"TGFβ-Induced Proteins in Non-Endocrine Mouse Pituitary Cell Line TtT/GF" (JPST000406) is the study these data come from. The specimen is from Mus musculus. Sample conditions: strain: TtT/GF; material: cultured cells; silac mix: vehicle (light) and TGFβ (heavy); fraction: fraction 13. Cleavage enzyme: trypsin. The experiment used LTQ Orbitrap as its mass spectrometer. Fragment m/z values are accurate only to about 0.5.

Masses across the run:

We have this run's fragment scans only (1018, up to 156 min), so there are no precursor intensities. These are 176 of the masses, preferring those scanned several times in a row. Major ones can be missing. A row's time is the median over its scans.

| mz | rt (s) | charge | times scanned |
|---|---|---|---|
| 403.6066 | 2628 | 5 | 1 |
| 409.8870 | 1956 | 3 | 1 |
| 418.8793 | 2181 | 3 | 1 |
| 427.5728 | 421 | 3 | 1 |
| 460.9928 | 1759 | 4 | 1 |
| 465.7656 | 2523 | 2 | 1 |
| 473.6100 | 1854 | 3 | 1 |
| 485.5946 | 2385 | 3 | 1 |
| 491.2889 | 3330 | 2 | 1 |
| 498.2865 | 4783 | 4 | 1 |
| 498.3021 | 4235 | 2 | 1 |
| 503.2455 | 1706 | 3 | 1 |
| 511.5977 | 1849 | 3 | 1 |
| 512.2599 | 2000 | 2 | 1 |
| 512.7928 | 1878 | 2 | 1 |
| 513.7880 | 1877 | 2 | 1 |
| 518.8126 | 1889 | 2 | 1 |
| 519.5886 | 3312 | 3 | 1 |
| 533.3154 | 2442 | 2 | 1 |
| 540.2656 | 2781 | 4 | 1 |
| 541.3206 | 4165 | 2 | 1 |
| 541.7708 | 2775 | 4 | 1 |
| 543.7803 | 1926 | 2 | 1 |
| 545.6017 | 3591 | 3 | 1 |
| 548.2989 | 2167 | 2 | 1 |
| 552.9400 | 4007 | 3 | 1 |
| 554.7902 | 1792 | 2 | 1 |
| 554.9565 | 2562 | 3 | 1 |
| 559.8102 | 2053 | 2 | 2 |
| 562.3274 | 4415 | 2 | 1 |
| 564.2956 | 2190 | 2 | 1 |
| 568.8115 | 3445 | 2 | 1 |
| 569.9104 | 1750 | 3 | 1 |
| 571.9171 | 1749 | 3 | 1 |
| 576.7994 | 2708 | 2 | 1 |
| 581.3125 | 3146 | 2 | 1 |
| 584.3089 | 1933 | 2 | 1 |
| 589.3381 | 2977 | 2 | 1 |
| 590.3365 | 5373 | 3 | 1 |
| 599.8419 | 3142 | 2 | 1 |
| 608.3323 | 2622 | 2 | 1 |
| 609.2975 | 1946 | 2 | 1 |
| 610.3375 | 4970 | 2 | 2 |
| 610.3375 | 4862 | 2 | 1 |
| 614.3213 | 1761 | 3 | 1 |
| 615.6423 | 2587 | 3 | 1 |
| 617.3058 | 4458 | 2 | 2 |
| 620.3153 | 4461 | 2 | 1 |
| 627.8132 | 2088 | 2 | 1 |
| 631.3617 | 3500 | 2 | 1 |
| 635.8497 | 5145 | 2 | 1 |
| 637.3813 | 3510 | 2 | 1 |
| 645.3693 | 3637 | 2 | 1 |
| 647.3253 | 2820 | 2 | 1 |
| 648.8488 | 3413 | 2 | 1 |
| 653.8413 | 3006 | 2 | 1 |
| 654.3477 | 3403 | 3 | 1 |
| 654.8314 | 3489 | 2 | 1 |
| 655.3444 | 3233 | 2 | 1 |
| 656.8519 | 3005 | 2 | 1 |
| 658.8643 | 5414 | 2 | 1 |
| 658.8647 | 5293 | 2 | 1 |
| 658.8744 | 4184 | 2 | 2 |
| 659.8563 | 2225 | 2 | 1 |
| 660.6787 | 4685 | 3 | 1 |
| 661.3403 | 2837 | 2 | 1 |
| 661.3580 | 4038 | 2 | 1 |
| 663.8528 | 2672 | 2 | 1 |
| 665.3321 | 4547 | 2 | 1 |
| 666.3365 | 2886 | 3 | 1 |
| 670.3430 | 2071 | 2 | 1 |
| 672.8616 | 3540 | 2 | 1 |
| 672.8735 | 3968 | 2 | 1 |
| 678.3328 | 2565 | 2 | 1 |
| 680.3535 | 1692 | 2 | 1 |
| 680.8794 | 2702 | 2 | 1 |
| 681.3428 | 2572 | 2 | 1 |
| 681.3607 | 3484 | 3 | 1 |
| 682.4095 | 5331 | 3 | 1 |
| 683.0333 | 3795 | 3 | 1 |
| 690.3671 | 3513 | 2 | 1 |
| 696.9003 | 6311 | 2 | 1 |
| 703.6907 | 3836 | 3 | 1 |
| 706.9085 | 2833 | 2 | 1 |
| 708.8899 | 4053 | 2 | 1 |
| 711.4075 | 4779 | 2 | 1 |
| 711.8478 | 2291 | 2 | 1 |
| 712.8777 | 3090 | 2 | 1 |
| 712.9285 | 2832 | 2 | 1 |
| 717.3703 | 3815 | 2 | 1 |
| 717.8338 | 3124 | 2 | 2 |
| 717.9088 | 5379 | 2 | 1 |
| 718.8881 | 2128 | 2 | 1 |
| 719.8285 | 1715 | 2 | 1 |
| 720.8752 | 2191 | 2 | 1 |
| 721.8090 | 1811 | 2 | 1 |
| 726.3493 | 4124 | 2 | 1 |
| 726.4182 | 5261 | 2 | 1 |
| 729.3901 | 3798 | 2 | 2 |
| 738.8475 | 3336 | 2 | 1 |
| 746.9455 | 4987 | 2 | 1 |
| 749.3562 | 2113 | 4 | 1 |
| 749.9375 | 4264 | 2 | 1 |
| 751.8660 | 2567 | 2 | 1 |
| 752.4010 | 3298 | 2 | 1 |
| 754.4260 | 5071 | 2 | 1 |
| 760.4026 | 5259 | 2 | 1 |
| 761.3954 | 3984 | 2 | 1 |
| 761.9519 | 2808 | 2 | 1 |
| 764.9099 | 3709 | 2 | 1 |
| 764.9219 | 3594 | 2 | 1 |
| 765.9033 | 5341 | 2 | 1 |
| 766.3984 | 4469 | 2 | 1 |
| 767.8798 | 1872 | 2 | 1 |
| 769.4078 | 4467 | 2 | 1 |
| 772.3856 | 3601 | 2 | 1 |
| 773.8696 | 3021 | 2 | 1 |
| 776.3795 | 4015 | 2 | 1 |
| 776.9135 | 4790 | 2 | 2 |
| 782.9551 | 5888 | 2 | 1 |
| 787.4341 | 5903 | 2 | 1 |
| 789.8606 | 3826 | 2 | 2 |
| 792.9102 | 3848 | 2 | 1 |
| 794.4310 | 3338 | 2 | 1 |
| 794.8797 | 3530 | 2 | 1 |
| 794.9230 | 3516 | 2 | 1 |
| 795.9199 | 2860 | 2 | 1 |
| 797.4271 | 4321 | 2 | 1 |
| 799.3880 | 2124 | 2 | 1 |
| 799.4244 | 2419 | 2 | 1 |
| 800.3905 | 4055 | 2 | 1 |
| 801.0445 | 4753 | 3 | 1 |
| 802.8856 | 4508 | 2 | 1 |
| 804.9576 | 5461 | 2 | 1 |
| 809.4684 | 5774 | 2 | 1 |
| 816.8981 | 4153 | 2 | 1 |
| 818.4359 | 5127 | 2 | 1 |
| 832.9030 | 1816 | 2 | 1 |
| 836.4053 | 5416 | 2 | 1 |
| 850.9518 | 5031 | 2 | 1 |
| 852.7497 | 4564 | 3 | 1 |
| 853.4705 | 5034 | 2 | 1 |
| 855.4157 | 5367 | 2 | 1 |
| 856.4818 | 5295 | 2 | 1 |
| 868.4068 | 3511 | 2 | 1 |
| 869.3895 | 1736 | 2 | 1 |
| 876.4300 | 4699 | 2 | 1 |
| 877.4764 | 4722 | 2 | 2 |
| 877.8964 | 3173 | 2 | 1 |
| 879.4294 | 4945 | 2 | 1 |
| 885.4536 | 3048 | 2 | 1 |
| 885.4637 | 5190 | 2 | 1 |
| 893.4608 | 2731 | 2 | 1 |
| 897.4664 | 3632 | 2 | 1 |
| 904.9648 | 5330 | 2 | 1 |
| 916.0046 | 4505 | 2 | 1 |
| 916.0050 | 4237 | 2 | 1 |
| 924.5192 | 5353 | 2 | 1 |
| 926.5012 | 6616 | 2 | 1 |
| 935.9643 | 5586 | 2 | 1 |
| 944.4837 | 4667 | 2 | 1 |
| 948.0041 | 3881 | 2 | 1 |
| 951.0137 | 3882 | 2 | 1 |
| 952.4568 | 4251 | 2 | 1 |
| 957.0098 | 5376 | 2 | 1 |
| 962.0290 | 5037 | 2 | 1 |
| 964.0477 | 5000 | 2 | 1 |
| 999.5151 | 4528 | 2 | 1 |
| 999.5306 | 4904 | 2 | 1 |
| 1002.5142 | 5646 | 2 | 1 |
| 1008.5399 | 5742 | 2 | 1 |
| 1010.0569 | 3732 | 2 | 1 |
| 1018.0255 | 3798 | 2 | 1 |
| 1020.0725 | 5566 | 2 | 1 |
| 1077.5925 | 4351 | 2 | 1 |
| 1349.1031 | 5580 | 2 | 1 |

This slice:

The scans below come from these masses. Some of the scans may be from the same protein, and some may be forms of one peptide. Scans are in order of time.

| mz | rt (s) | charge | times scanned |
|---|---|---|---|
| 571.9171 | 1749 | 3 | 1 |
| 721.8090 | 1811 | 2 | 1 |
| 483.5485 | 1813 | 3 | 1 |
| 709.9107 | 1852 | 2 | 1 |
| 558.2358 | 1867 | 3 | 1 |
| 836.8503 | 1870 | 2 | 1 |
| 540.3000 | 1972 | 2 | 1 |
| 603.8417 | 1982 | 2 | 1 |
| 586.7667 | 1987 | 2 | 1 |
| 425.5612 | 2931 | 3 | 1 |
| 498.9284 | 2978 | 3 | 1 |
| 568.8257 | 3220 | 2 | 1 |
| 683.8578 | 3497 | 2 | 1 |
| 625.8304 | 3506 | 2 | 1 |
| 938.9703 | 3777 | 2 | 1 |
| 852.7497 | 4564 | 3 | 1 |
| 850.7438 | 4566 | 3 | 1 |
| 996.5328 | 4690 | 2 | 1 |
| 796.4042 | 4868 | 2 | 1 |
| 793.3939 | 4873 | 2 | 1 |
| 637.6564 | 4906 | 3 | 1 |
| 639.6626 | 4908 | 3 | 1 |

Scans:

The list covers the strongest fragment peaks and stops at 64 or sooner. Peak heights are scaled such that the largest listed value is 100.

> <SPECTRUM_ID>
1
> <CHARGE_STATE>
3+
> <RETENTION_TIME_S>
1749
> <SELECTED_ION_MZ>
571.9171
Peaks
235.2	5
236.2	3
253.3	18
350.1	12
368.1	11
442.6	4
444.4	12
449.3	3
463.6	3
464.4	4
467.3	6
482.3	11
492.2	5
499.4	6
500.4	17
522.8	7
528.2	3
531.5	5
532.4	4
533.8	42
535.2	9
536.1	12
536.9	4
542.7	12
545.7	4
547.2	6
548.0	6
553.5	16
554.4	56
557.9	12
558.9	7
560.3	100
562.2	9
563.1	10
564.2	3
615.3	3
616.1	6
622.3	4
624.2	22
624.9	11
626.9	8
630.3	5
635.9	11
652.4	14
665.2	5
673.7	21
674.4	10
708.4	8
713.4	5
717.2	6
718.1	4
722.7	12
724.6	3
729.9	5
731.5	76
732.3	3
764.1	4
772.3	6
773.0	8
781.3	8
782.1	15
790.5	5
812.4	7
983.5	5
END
Assigned peaks: {"y3": 444.4, "y5": 652.4, "y6": 812.4, "y8": 983.5, "y9^2+": 542.7, "y10^2+": 624.2, "y11^2+": 673.7, "y13^3+": 533.8, "b2": 253.3, "b3": 368.1, "b4": 467.3, "b5": 630.3, "b11^2+": 635.9, "y12-H2O^2+": 722.7, "b2-H2O": 235.2, "b3-H2O": 350.1, "b4-H2O": 449.3, "b6-H2O": 713.4, "b11-H2O^2+": 626.9, "b12-H2O^2+": 708.4, "b6 or y12^2+": 731.5}
Proposed sequence: DHDVYTGNC(cam)AHYQK(+6) (confidence 0.99)

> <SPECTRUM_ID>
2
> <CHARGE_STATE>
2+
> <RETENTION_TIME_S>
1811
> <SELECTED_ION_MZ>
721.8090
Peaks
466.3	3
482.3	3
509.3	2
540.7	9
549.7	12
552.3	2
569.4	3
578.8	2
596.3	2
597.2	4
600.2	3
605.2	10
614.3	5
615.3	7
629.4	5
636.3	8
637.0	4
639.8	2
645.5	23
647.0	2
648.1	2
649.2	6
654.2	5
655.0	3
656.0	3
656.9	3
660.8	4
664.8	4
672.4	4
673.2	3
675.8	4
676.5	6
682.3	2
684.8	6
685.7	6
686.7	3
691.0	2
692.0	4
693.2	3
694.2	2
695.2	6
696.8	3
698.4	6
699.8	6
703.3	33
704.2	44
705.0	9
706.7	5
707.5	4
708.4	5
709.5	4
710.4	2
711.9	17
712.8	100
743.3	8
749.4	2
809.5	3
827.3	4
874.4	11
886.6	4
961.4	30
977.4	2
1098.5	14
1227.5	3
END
Assigned peaks: {"y3": 466.3, "y4": 629.4, "y5": 743.3, "y6": 874.4, "y7": 961.4, "y8": 1098.5, "y8^2+": 549.7, "y9": 1227.5, "y10^2+": 664.8, "b4": 482.3, "b5": 569.4, "b8": 977.4, "y8-H2O^2+": 540.7, "y9-H2O^2+": 605.2, "b5-NH3": 552.3, "b6-H2O": 682.3, "p-H2O^2+": 712.8}
Proposed sequence: NTEHSMNYQYR (confidence 0.99)

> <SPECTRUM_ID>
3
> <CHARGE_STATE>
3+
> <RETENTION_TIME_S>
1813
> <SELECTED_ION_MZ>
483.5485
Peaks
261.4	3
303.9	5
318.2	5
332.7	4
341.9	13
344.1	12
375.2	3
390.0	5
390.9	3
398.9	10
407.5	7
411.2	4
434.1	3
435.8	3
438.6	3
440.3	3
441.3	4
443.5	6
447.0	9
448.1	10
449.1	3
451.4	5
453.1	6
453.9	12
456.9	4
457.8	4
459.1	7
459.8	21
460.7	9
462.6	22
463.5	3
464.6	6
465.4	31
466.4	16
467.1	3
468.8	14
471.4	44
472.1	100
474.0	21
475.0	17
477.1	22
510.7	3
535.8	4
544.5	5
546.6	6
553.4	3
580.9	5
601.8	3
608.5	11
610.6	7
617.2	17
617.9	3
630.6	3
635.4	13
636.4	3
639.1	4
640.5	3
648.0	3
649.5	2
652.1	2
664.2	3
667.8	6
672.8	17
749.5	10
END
Against scan 2, this peptide measures about 6.02 Da heavier. Shifted by that mass: that scan's y3 to 472.1, y4 to 635.4, y5 to 749.5.
Assigned peaks: {"y2": 344.1, "y3": 472.1, "y4": 635.4, "y5": 749.5, "y9-H2O^2+": 608.5, "y9^2+ or y4-H2O": 617.2, "y4 13C": 636.4}
Proposed sequence: NTEHSMNYQYR(+6) (confidence 0.99)

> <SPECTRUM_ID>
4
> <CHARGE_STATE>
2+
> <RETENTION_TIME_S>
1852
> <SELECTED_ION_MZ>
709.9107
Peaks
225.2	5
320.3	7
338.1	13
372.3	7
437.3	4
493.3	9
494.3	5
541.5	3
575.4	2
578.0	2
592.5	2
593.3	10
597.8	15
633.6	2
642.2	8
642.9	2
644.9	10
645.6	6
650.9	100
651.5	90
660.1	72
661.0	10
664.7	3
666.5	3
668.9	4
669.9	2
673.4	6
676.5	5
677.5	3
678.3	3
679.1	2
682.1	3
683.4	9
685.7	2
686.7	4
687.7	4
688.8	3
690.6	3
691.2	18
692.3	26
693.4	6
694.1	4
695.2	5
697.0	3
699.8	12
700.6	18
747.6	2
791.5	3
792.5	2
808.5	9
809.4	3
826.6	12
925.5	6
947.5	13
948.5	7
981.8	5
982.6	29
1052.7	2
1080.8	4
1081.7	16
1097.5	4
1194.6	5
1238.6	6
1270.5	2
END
Assigned peaks: {"y6": 692.3, "y7": 826.6, "y8": 925.5, "y9": 982.6, "y10": 1081.7, "y10^2+": 541.5, "y11": 1194.6, "y11^2+": 597.8, "y12^2+": 666.5, "b2": 225.2, "b3": 338.1, "b4": 437.3, "b6": 593.3, "b10": 1052.7, "b12": 1238.6, "y7-H2O": 808.5, "b6-H2O": 575.4, "y6 13C": 693.4}
Proposed sequence: SHLVGVK(+6)PVEADR(+6) (confidence 0.99)

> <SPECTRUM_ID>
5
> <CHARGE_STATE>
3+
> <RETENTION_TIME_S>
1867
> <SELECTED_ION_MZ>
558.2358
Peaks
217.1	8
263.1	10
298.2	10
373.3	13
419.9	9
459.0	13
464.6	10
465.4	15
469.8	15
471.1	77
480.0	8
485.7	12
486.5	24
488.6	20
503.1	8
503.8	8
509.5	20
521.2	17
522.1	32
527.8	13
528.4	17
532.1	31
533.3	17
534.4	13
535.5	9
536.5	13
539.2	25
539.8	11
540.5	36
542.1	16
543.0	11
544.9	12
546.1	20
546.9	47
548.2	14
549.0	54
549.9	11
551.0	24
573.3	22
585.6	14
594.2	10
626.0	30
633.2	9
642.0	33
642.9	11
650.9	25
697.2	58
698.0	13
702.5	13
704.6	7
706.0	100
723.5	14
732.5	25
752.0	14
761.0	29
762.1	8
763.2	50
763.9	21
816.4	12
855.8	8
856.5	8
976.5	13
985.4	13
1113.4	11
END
Assigned peaks: {"y3": 373.3, "y5": 573.3, "y6": 702.5, "y7": 816.4, "y8": 976.5, "y9": 1113.4, "y10^2+": 626.0, "y11^2+": 706.0, "y11^3+": 471.1, "y12^2+": 763.2, "y12^3+": 509.5, "b2": 263.1, "b5": 697.2, "b8^2+": 551.0, "b9^2+": 594.2, "b10^2+": 650.9, "b11^2+": 732.5, "b12^2+": 761.0, "y8-H2O^2+": 480.0, "b10-H2O^2+": 642.0, "b11-H2O^2+": 723.5, "b12-H2O^2+": 752.0, "y4 or b7^2+": 486.5, "y8^2+ or b11^3+": 488.6, "b5 13C": 698.0}
Proposed sequence: FDC(cam)HHC(cam)NESLYGK(+6) (confidence 0.99)

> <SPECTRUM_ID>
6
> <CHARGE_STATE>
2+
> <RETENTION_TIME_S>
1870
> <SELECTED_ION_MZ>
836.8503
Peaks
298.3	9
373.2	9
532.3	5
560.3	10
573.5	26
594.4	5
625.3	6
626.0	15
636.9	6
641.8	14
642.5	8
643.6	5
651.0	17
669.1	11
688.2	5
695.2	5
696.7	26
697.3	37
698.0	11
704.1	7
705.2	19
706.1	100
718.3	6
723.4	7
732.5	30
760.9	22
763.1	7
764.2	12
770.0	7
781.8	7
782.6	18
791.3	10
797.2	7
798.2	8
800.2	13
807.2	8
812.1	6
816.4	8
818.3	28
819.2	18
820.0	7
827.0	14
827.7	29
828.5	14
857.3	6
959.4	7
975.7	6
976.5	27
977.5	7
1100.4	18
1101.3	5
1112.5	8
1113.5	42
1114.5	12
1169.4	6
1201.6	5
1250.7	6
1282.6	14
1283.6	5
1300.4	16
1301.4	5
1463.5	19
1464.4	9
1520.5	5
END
Same neutral mass as scan 5, in a different charge state and at about the same time. Recurring here: that scan's b12^2+, y3, y5, y7, y8, y9, y10^2+ and y11^2+.
Assigned peaks: {"y3": 373.2, "y5": 573.5, "y7": 816.4, "y8": 976.5, "y9": 1113.5, "y10": 1250.7, "y10^2+": 626.0, "y11^2+": 706.1, "b4": 560.3, "b5": 697.3, "b6": 857.3, "b8": 1100.4, "b9^2+": 594.4, "b10": 1300.4, "b10^2+": 651.0, "b11": 1463.5, "b11^2+": 732.5, "b12": 1520.5, "b12^2+": 760.9, "y8-NH3": 959.4, "b9-H2O": 1169.4, "b10-H2O": 1282.6, "a4": 532.3, "a5": 669.1, "p-H2O^2+": 827.7, "y8 13C": 977.5, "b8 13C": 1101.3, "y9 13C": 1114.5, "b10 13C": 1301.4, "b11 13C": 1464.4}
Proposed sequence: FDC(cam)HHC(cam)NESLYGK(+6) (confidence 0.99)

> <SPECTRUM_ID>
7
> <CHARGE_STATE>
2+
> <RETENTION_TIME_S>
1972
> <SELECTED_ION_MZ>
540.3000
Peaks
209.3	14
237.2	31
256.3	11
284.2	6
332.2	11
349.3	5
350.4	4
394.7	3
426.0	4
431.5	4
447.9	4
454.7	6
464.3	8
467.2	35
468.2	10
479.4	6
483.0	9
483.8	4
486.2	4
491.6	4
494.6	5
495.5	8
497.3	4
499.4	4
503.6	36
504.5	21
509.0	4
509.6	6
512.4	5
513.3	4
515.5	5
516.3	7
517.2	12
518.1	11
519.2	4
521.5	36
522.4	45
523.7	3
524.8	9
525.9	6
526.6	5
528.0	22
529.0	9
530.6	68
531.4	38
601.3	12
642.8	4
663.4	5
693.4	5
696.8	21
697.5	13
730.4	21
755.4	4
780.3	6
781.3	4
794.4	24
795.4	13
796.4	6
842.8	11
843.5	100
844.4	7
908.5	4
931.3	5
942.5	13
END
Assigned peaks: {"y5": 601.3, "y6": 730.4, "y7": 843.5, "y8": 942.5, "b2": 237.2, "b4": 479.4, "b3-H2O": 332.2, "b7-H2O": 794.4, "a2": 209.3, "b7-H2O 13C": 795.4, "y7 13C": 844.4}
Proposed sequence: HVIEAVYSR(+6) (confidence 0.99)

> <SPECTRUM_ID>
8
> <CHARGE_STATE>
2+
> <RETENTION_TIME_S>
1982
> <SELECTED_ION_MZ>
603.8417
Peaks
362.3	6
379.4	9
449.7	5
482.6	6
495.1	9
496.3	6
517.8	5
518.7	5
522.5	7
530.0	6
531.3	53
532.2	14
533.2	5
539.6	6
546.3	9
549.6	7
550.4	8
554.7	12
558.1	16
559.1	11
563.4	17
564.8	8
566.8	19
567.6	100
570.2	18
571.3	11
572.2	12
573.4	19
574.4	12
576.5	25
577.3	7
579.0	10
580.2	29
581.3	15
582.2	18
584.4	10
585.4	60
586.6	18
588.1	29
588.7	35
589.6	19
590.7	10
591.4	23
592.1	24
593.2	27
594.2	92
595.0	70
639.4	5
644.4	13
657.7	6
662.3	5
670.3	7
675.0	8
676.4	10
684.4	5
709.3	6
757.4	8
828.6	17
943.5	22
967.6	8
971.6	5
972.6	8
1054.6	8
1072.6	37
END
Assigned peaks: {"y4": 531.3, "y5": 644.4, "y6": 757.4, "y7": 828.6, "y8": 943.5, "y9": 1072.6, "b5": 563.4, "b6": 676.4, "b8": 967.6, "b9": 1054.6, "b3-NH3": 362.3, "b5-NH3": 546.3, "y6^2+ or b3": 379.4, "y4 13C": 532.2}
Proposed sequence: K(+6)EDALLYQSK(+6) (confidence 0.99)

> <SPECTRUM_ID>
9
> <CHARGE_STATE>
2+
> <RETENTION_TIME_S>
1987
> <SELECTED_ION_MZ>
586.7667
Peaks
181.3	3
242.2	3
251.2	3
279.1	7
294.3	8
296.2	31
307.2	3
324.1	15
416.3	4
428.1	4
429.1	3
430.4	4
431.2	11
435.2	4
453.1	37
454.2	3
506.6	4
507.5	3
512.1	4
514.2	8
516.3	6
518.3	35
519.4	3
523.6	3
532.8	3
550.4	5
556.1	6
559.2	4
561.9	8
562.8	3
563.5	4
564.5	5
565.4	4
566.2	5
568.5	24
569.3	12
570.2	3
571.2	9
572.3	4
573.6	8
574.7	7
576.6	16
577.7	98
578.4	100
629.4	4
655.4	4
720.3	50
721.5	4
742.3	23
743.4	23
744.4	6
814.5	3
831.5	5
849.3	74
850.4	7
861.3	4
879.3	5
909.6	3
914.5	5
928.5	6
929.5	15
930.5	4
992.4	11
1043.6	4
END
Assigned peaks: {"y2": 294.3, "y3": 431.2, "y4": 518.3, "y6": 720.3, "y7": 849.3, "b2": 324.1, "b3": 453.1, "b6": 742.3, "b7": 879.3, "b8": 992.4, "y5-H2O": 571.2, "y7-H2O": 831.5, "b3-H2O": 435.2, "b4-H2O": 566.2, "b7-H2O": 861.3, "a2": 296.2, "p-H2O^2+": 577.7, "b3 13C": 454.2, "y4 13C": 519.4, "y6 13C": 721.5, "y7 13C": 850.4}
Proposed sequence: C(cam)YEMASHLR(+6) (confidence 0.99)

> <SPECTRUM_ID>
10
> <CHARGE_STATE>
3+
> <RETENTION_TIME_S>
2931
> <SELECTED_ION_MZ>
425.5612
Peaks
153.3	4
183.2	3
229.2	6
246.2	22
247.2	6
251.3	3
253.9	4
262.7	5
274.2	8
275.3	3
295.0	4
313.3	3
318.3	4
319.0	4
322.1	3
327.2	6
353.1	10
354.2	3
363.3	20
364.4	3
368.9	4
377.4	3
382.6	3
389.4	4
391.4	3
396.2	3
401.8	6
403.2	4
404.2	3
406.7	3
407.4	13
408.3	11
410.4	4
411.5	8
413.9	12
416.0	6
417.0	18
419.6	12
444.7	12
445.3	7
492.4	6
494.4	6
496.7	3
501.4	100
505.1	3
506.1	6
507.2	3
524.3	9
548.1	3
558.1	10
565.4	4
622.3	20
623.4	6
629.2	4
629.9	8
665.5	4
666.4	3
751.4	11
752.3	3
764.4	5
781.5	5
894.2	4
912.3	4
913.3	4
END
Assigned peaks: {"y3": 363.3, "y4": 494.4, "y5": 565.4, "y6": 622.3, "y7": 751.4, "y8^2+": 444.7, "y9^2+": 501.4, "y10^2+": 558.1, "b4": 524.3, "b7": 781.5, "b7^2+": 391.4, "b8": 912.3, "a2": 246.2, "p-H2O^3+": 419.6, "y3 13C": 364.4, "y6 13C": 623.4, "y7 13C": 752.3}
Proposed sequence: C(cam)LIHEGAMPIK(+6) (confidence 0.99)

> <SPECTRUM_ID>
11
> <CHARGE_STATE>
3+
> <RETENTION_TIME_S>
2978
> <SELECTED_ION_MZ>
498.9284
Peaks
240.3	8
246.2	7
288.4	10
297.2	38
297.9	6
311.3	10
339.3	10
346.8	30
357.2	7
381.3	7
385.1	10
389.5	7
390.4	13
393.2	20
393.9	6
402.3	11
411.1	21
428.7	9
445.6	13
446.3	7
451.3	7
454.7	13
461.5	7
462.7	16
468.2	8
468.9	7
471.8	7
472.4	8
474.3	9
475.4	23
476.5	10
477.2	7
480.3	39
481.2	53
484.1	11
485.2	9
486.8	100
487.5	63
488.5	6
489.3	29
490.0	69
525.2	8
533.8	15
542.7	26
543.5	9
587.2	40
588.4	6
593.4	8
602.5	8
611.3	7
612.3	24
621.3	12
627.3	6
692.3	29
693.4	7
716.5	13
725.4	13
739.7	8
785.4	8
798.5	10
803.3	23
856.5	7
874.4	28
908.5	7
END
Assigned peaks: {"y2": 240.3, "y3": 339.3, "y5": 587.2, "y6": 716.5, "y7": 803.3, "y7^2+": 402.3, "y8": 874.4, "y10^2+": 542.7, "y11^2+": 611.3, "b3": 411.1, "b5": 621.3, "b5^2+": 311.3, "b6": 692.3, "b6^2+": 346.8, "b7^2+": 390.4, "b8": 908.5, "b8^2+": 454.7, "y4-H2O": 468.2, "y8-H2O": 856.5, "a2": 246.2, "b3-H2O or y7-H2O^2+": 393.2, "y12^3+ or b8-H2O^2+": 445.6, "b6 13C": 693.4}
Proposed sequence: C(cam)LHPLASETFVSK(+6) (confidence 0.99)

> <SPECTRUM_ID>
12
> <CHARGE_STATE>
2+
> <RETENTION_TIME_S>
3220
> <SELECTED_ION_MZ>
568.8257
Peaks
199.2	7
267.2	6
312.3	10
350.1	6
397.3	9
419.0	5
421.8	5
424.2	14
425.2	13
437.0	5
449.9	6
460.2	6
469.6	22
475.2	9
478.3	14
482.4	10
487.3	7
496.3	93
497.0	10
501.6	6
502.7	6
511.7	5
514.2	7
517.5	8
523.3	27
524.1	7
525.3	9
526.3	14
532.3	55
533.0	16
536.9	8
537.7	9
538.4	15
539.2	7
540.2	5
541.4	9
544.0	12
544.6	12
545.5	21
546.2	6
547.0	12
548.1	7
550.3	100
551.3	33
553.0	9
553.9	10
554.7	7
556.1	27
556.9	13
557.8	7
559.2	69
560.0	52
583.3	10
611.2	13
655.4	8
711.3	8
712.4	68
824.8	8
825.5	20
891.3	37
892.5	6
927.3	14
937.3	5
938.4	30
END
Assigned peaks: {"y5": 526.3, "y6": 655.4, "y7": 712.4, "y8": 825.5, "y9": 938.4, "b2": 199.2, "b3": 312.3, "b5": 482.4, "b6": 611.2, "b9": 927.3, "a4": 397.3}
Proposed sequence: VVLLGEGC(cam)VGK(+6) (confidence 0.99)

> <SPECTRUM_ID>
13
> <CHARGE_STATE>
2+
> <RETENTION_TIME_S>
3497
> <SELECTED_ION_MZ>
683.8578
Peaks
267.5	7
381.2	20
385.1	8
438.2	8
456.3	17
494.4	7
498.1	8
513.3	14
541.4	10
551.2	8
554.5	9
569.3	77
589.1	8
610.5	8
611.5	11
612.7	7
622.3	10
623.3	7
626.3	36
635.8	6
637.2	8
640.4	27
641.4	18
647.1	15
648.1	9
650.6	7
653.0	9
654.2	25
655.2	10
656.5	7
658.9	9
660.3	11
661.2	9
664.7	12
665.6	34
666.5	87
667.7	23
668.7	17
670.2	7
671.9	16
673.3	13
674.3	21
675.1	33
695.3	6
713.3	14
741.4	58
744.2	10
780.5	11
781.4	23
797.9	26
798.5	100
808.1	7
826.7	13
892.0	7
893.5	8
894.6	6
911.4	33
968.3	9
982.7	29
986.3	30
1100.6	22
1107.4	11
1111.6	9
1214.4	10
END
Assigned peaks: {"y3": 381.2, "y4": 494.4, "y5": 654.2, "y6": 741.4, "y7": 798.5, "y8": 911.4, "y10": 1111.6, "b4": 385.1, "b5": 456.3, "b6": 569.3, "b7": 626.3, "b8": 713.3, "b10": 986.3, "b11": 1100.6, "b12": 1214.4, "y5-NH3": 637.2, "y7-NH3": 781.4, "y8-H2O": 893.5, "b5-H2O": 438.2, "b6-H2O": 551.2, "b8-H2O": 695.3, "b10-H2O": 968.3, "p-H2O^2+": 675.1, "y5 13C": 655.2}
Proposed sequence: AALEALGSC(cam)LNNK(+6) (confidence 0.99)

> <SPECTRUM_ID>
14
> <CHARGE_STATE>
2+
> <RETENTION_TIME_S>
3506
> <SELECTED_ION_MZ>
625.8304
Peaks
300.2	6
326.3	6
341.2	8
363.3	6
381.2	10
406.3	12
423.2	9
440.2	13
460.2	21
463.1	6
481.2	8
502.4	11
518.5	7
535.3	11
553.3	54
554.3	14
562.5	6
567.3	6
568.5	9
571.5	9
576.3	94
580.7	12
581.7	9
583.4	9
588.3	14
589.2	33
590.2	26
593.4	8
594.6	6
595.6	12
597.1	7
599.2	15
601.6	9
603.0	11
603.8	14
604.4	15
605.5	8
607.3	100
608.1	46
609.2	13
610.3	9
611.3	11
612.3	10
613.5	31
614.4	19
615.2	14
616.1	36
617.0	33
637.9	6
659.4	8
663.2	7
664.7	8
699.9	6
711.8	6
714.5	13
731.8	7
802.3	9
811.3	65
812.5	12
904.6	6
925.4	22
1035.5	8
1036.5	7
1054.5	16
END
Assigned peaks: {"y2": 300.2, "y6": 714.5, "y7": 811.3, "y7^2+": 406.3, "y8": 925.4, "y9": 1054.5, "y10^2+": 576.3, "b3": 326.3, "b4": 440.2, "y3-H2O": 381.2, "b4-NH3": 423.2, "y7 13C": 812.5}
Proposed sequence: VPENPPSMVFK(+6) (confidence 0.99)

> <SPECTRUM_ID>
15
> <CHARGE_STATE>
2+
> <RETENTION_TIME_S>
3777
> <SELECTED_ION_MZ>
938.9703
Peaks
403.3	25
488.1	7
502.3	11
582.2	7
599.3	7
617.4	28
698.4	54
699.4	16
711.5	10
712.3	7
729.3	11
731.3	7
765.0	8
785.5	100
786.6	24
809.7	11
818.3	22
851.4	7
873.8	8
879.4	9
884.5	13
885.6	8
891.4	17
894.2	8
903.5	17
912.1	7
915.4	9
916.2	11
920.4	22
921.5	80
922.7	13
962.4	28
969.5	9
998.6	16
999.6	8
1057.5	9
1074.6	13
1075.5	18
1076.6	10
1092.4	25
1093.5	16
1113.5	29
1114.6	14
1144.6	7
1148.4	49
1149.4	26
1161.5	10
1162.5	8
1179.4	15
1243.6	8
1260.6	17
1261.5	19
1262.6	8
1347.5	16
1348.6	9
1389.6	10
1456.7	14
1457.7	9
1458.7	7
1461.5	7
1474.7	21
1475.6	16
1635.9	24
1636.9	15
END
Assigned peaks: {"y3": 403.3, "y4": 502.3, "y6": 698.4, "y7": 785.5, "y8": 884.5, "y9": 998.6, "y10": 1113.5, "y11": 1260.6, "y13": 1461.5, "y13^2+": 731.3, "y15": 1635.9, "y15^2+": 818.3, "b6": 617.4, "b8": 879.4, "b10": 1092.4, "b11": 1179.4, "b14": 1474.7, "y11-NH3": 1243.6, "b6-H2O": 599.3, "b10-H2O": 1074.6, "b10-NH3": 1075.5, "b11-H2O": 1161.5, "b14-H2O": 1456.7, "a8": 851.4, "y6 13C": 699.4, "y7 13C": 786.6, "y8 13C": 885.6, "y9 13C": 999.6, "b10-NH3 13C": 1076.6, "b10 13C": 1093.5, "y10 13C": 1114.6, "b14 13C": 1475.6, "y15 13C": 1636.9}
Proposed sequence: IQSSNSFDNVSPVVSYK(+6) (confidence 0.99)

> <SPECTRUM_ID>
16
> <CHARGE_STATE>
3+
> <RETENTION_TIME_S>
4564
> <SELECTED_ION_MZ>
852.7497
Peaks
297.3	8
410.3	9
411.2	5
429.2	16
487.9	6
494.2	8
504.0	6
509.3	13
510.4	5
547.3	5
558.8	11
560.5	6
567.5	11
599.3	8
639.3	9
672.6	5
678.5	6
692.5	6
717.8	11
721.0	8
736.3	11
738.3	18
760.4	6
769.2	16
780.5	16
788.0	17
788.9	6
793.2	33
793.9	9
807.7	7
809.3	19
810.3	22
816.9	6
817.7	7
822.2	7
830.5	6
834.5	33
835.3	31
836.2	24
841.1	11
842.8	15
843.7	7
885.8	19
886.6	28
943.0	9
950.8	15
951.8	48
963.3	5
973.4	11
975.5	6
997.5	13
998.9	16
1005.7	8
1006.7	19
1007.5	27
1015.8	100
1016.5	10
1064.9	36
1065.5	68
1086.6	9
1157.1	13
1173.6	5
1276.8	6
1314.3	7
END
Assigned peaks: {"y13^2+": 721.0, "y15^2+": 793.2, "y16^3+": 567.5, "y17^2+": 885.8, "y18^2+": 951.8, "y19^2+": 1015.8, "y20^2+": 1065.5, "y22^2+": 1157.1, "b11^2+": 558.8, "y7-H2O": 780.5, "y19-H2O^2+": 1006.7, "b4-H2O": 410.3, "b5-H2O": 509.3, "b5-H2O 13C": 510.4}
Proposed sequence: ENALVQMADGSQAQLAMSHLNGHK(+6) (confidence 0.90)

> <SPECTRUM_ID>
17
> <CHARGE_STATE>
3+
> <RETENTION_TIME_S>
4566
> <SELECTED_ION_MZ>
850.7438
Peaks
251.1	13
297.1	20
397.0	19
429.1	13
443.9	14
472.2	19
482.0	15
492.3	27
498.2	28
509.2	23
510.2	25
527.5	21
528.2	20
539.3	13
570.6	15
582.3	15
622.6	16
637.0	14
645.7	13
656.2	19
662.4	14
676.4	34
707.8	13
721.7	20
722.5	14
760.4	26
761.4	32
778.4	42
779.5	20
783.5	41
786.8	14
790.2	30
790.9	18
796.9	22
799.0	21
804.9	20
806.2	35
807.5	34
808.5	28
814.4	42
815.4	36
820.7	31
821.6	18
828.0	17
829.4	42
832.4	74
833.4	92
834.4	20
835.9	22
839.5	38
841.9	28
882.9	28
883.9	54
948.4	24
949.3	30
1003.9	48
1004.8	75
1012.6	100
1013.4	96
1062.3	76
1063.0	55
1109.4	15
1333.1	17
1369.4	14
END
Against scan 16, this peptide measures about 6.02 Da lighter. Shifted by that mass, divided by the ion's charge: that scan's y15^2+ to 790.2, y17^2+ to 882.9, y18^2+ to 948.4, y19^2+ to 1012.6, y20^2+ to 1062.3.
Assigned peaks: {"y7^2+": 397.0, "y14^2+": 761.4, "y15^2+": 790.2, "y17^2+": 882.9, "y18^2+": 948.4, "y19^2+": 1012.6, "y20^2+": 1062.3, "b14^2+": 722.5, "b16^2+": 814.4, "b3-H2O": 297.1, "b5-H2O": 509.2, "b5-NH3": 510.2}
Proposed sequence: ENALVQMADGSQAQLAMSHLNGHK (confidence 0.90)

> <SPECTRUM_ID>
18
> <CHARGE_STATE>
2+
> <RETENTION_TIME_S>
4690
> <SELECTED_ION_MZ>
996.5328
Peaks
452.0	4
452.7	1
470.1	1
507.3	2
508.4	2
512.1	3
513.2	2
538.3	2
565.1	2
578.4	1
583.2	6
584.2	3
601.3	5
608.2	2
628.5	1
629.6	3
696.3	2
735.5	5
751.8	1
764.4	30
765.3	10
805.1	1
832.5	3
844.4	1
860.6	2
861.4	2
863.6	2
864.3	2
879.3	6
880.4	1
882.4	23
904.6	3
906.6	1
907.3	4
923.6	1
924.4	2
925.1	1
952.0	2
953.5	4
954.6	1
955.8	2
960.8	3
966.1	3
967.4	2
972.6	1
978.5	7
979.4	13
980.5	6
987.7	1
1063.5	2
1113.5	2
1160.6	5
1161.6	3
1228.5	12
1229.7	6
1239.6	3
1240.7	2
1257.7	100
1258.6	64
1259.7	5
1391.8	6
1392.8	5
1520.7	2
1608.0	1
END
Assigned peaks: {"y3": 507.3, "y4": 578.4, "y5": 764.4, "y6": 879.3, "y9": 1160.6, "y10": 1257.7, "y10^2+": 629.6, "y11": 1391.8, "y11^2+": 696.3, "y15^2+": 904.6, "b6": 601.3, "b7": 735.5, "b8": 832.5, "b12": 1228.5, "y10-H2O": 1239.6, "b6-H2O": 583.2, "y5 13C": 765.3, "y6 13C": 880.4, "y9 13C": 1161.6, "b12 13C": 1229.7, "y10 13C": 1258.6, "y11 13C": 1392.8}
Proposed sequence: LASLSEK(+6)PPAIDWAYYR(+6) (confidence 0.99)

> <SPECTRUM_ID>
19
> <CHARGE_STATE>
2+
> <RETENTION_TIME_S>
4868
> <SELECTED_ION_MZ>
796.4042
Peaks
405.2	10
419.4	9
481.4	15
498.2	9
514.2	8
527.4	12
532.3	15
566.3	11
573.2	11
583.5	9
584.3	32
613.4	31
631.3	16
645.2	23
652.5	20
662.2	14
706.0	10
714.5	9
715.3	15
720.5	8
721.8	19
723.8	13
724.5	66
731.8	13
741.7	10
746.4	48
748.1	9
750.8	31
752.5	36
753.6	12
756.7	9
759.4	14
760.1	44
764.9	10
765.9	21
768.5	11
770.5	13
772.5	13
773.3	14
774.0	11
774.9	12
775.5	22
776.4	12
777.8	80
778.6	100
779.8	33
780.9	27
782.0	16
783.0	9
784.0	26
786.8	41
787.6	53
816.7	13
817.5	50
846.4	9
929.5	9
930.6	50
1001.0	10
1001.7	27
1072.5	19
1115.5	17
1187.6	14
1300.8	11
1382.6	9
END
Assigned peaks: {"y5": 532.3, "y6": 645.2, "y7": 746.4, "y8": 817.5, "y9": 930.6, "y10": 1001.7, "y11": 1072.5, "y12": 1187.6, "y13": 1300.8, "b3": 405.2, "b6": 662.2, "b7": 775.5, "b8": 846.4, "b13": 1382.6, "y5-H2O": 514.2, "b5-H2O": 573.2, "b9-H2O": 929.5, "p-H2O^2+": 787.6, "b7 13C": 776.4}
Proposed sequence: C(cam)MLDAALATLNAHGK(+6) (confidence 0.99)

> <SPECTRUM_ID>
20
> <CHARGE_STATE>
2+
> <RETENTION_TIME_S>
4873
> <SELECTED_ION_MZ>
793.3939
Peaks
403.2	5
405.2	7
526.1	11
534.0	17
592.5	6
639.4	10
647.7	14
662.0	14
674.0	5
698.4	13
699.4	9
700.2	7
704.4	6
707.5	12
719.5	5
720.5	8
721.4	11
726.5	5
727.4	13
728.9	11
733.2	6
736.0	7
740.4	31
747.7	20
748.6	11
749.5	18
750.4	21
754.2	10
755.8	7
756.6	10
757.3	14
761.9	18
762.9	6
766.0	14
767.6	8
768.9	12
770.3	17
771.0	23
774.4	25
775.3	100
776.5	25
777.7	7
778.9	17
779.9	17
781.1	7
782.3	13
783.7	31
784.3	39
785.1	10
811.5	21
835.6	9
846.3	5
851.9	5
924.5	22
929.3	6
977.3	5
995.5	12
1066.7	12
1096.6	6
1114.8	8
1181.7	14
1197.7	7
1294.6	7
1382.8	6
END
Compared with scan 19, the neutral mass is about 6.02 Da lighter. Shared peaks include scan 19's b3, b7, b8 and b13. Shifted by that mass: scan 19's y5 to 526.1, y6 to 639.4, y7 to 740.4, y8 to 811.5, y9 to 924.5.
Assigned peaks: {"y5": 526.1, "y6": 639.4, "y7": 740.4, "y8": 811.5, "y9": 924.5, "y10": 995.5, "y11": 1066.7, "y11^2+": 534.0, "y12": 1181.7, "y13": 1294.6, "b3": 405.2, "b7": 775.3, "b8": 846.3, "b13": 1382.8, "y14-H2O^2+": 704.4, "b7-H2O": 757.3, "b9-H2O": 929.3, "p-H2O^2+": 784.3, "b7 13C": 776.5}
Proposed sequence: C(cam)MLDAALATLNAHGK (confidence 0.99)

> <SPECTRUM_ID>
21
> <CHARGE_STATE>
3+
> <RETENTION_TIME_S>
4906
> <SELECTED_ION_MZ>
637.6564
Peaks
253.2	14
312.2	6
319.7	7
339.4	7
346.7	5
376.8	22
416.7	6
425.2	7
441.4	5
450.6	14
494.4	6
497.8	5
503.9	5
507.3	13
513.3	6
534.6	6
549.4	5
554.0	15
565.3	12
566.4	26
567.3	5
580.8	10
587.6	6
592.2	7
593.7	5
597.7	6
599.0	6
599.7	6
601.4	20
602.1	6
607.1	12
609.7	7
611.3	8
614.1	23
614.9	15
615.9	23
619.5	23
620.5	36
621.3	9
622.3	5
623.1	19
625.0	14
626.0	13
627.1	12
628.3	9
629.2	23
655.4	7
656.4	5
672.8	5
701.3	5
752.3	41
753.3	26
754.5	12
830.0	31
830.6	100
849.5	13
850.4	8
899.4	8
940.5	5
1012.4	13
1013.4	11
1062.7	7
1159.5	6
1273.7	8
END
Assigned peaks: {"y2": 312.2, "y4": 554.0, "y5": 655.4, "y6": 752.3, "y6^2+": 376.8, "y7": 899.4, "y14^2+": 830.0, "b2": 253.2, "b8": 849.5, "b9": 1012.4, "b10": 1159.5, "b11^2+": 629.2, "a6": 611.3, "y6 13C": 753.3, "b8 13C": 850.4}
Proposed sequence: DHPAFAPLYFPTELHR (confidence 0.99)

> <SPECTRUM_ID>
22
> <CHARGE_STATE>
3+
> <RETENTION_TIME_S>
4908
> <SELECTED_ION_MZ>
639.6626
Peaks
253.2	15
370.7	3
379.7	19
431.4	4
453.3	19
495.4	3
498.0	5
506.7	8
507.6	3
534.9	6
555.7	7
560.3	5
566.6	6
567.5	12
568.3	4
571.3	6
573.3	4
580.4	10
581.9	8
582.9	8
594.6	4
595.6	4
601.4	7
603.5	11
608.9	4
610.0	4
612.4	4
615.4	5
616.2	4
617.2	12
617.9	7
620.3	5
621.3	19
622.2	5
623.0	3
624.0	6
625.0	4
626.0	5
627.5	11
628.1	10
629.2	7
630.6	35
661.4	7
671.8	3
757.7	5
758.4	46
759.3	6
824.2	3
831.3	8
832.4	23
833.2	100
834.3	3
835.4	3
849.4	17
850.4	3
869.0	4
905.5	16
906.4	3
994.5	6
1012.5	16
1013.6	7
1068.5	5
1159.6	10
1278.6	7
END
Compared with scan 21, this peptide measures about 6.02 Da heavier. Recurring here: scan 21's b2, b8, b9 and b10. Shifted by that mass, divided by the ion's charge: scan 21's y4 to 560.3, y5 to 661.4, y6 to 758.4, y6^2+ to 379.7, y7 to 905.5.
Assigned peaks: {"y4": 560.3, "y5": 661.4, "y6": 758.4, "y6^2+": 379.7, "y7": 905.5, "y7^2+": 453.3, "y8": 1068.5, "y8^2+": 534.9, "y10": 1278.6, "y14^2+": 833.2, "b2": 253.2, "b8": 849.4, "b9": 1012.5, "b9^2+": 506.7, "b10": 1159.6, "b10^2+": 580.4, "b15^2+": 869.0, "b6-H2O": 621.3, "b10-H2O^2+": 571.3, "b6-H2O 13C": 622.2, "y6 13C": 759.3, "b8 13C": 850.4, "y7 13C": 906.4, "b9 13C": 1013.6}
Proposed sequence: DHPAFAPLYFPTELHR(+6) (confidence 0.99)

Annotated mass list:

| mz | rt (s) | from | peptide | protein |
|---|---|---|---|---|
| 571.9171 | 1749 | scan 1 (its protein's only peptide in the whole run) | DHDVYTGNC(cam)AHYQK(+6) | Angptl2 (rests on one peptide) |
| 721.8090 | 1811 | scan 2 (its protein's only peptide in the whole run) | NTEHSMNYQYR | Ilf3 (rests on one peptide) |
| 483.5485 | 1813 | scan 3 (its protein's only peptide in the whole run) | NTEHSMNYQYR(+6) | Ilf3 (rests on one peptide) |
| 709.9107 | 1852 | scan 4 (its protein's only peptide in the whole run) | SHLVGVK(+6)PVEADR(+6) | Sec16a (rests on one peptide) |
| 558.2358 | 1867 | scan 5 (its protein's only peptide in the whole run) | FDC(cam)HHC(cam)NESLYGK(+6) | Fhl2 (rests on one peptide) |
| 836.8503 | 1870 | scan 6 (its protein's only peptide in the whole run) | FDC(cam)HHC(cam)NESLYGK(+6) | Fhl2 (rests on one peptide) |
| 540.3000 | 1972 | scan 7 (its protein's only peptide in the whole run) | HVIEAVYSR(+6) | Ppm1b (rests on one peptide) |
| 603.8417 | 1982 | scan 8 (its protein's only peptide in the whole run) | K(+6)EDALLYQSK(+6) | Emd (rests on one peptide) |
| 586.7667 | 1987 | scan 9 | C(cam)YEMASHLR(+6) | Pfn1 |
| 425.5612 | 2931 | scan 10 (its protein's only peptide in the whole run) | C(cam)LIHEGAMPIK(+6) | Hspg2 (rests on one peptide) |
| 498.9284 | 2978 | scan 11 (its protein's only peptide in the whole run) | C(cam)LHPLASETFVSK(+6) | Fhl1 (rests on one peptide) |
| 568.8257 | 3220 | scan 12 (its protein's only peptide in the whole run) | VVLLGEGC(cam)VGK(+6) | Rab21 (rests on one peptide) |
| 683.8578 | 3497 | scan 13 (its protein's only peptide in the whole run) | AALEALGSC(cam)LNNK(+6) | Shmt2 (rests on one peptide) |
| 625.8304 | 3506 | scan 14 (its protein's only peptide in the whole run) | VPENPPSMVFK(+6) | Tagln (rests on one peptide) |
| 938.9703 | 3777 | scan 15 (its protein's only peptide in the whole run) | IQSSNSFDNVSPVVSYK(+6) | Itgav (rests on one peptide) |
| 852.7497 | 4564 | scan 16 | ENALVQMADGSQAQLAMSHLNGHK(+6) | Ptbp1 |
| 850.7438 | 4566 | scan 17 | ENALVQMADGSQAQLAMSHLNGHK | Ptbp1 |
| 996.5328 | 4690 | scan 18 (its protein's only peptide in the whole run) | LASLSEK(+6)PPAIDWAYYR(+6) | Atp5pd (rests on one peptide) |
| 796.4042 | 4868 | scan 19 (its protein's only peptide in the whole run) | C(cam)MLDAALATLNAHGK(+6) | Gcn1 (rests on one peptide) |
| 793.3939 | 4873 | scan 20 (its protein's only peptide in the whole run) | C(cam)MLDAALATLNAHGK | Gcn1 (rests on one peptide) |
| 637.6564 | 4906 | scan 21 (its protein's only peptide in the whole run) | DHPAFAPLYFPTELHR | Hmox2 (rests on one peptide) |
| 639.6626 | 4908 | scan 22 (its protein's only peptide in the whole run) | DHPAFAPLYFPTELHR(+6) | Hmox2 (rests on one peptide) |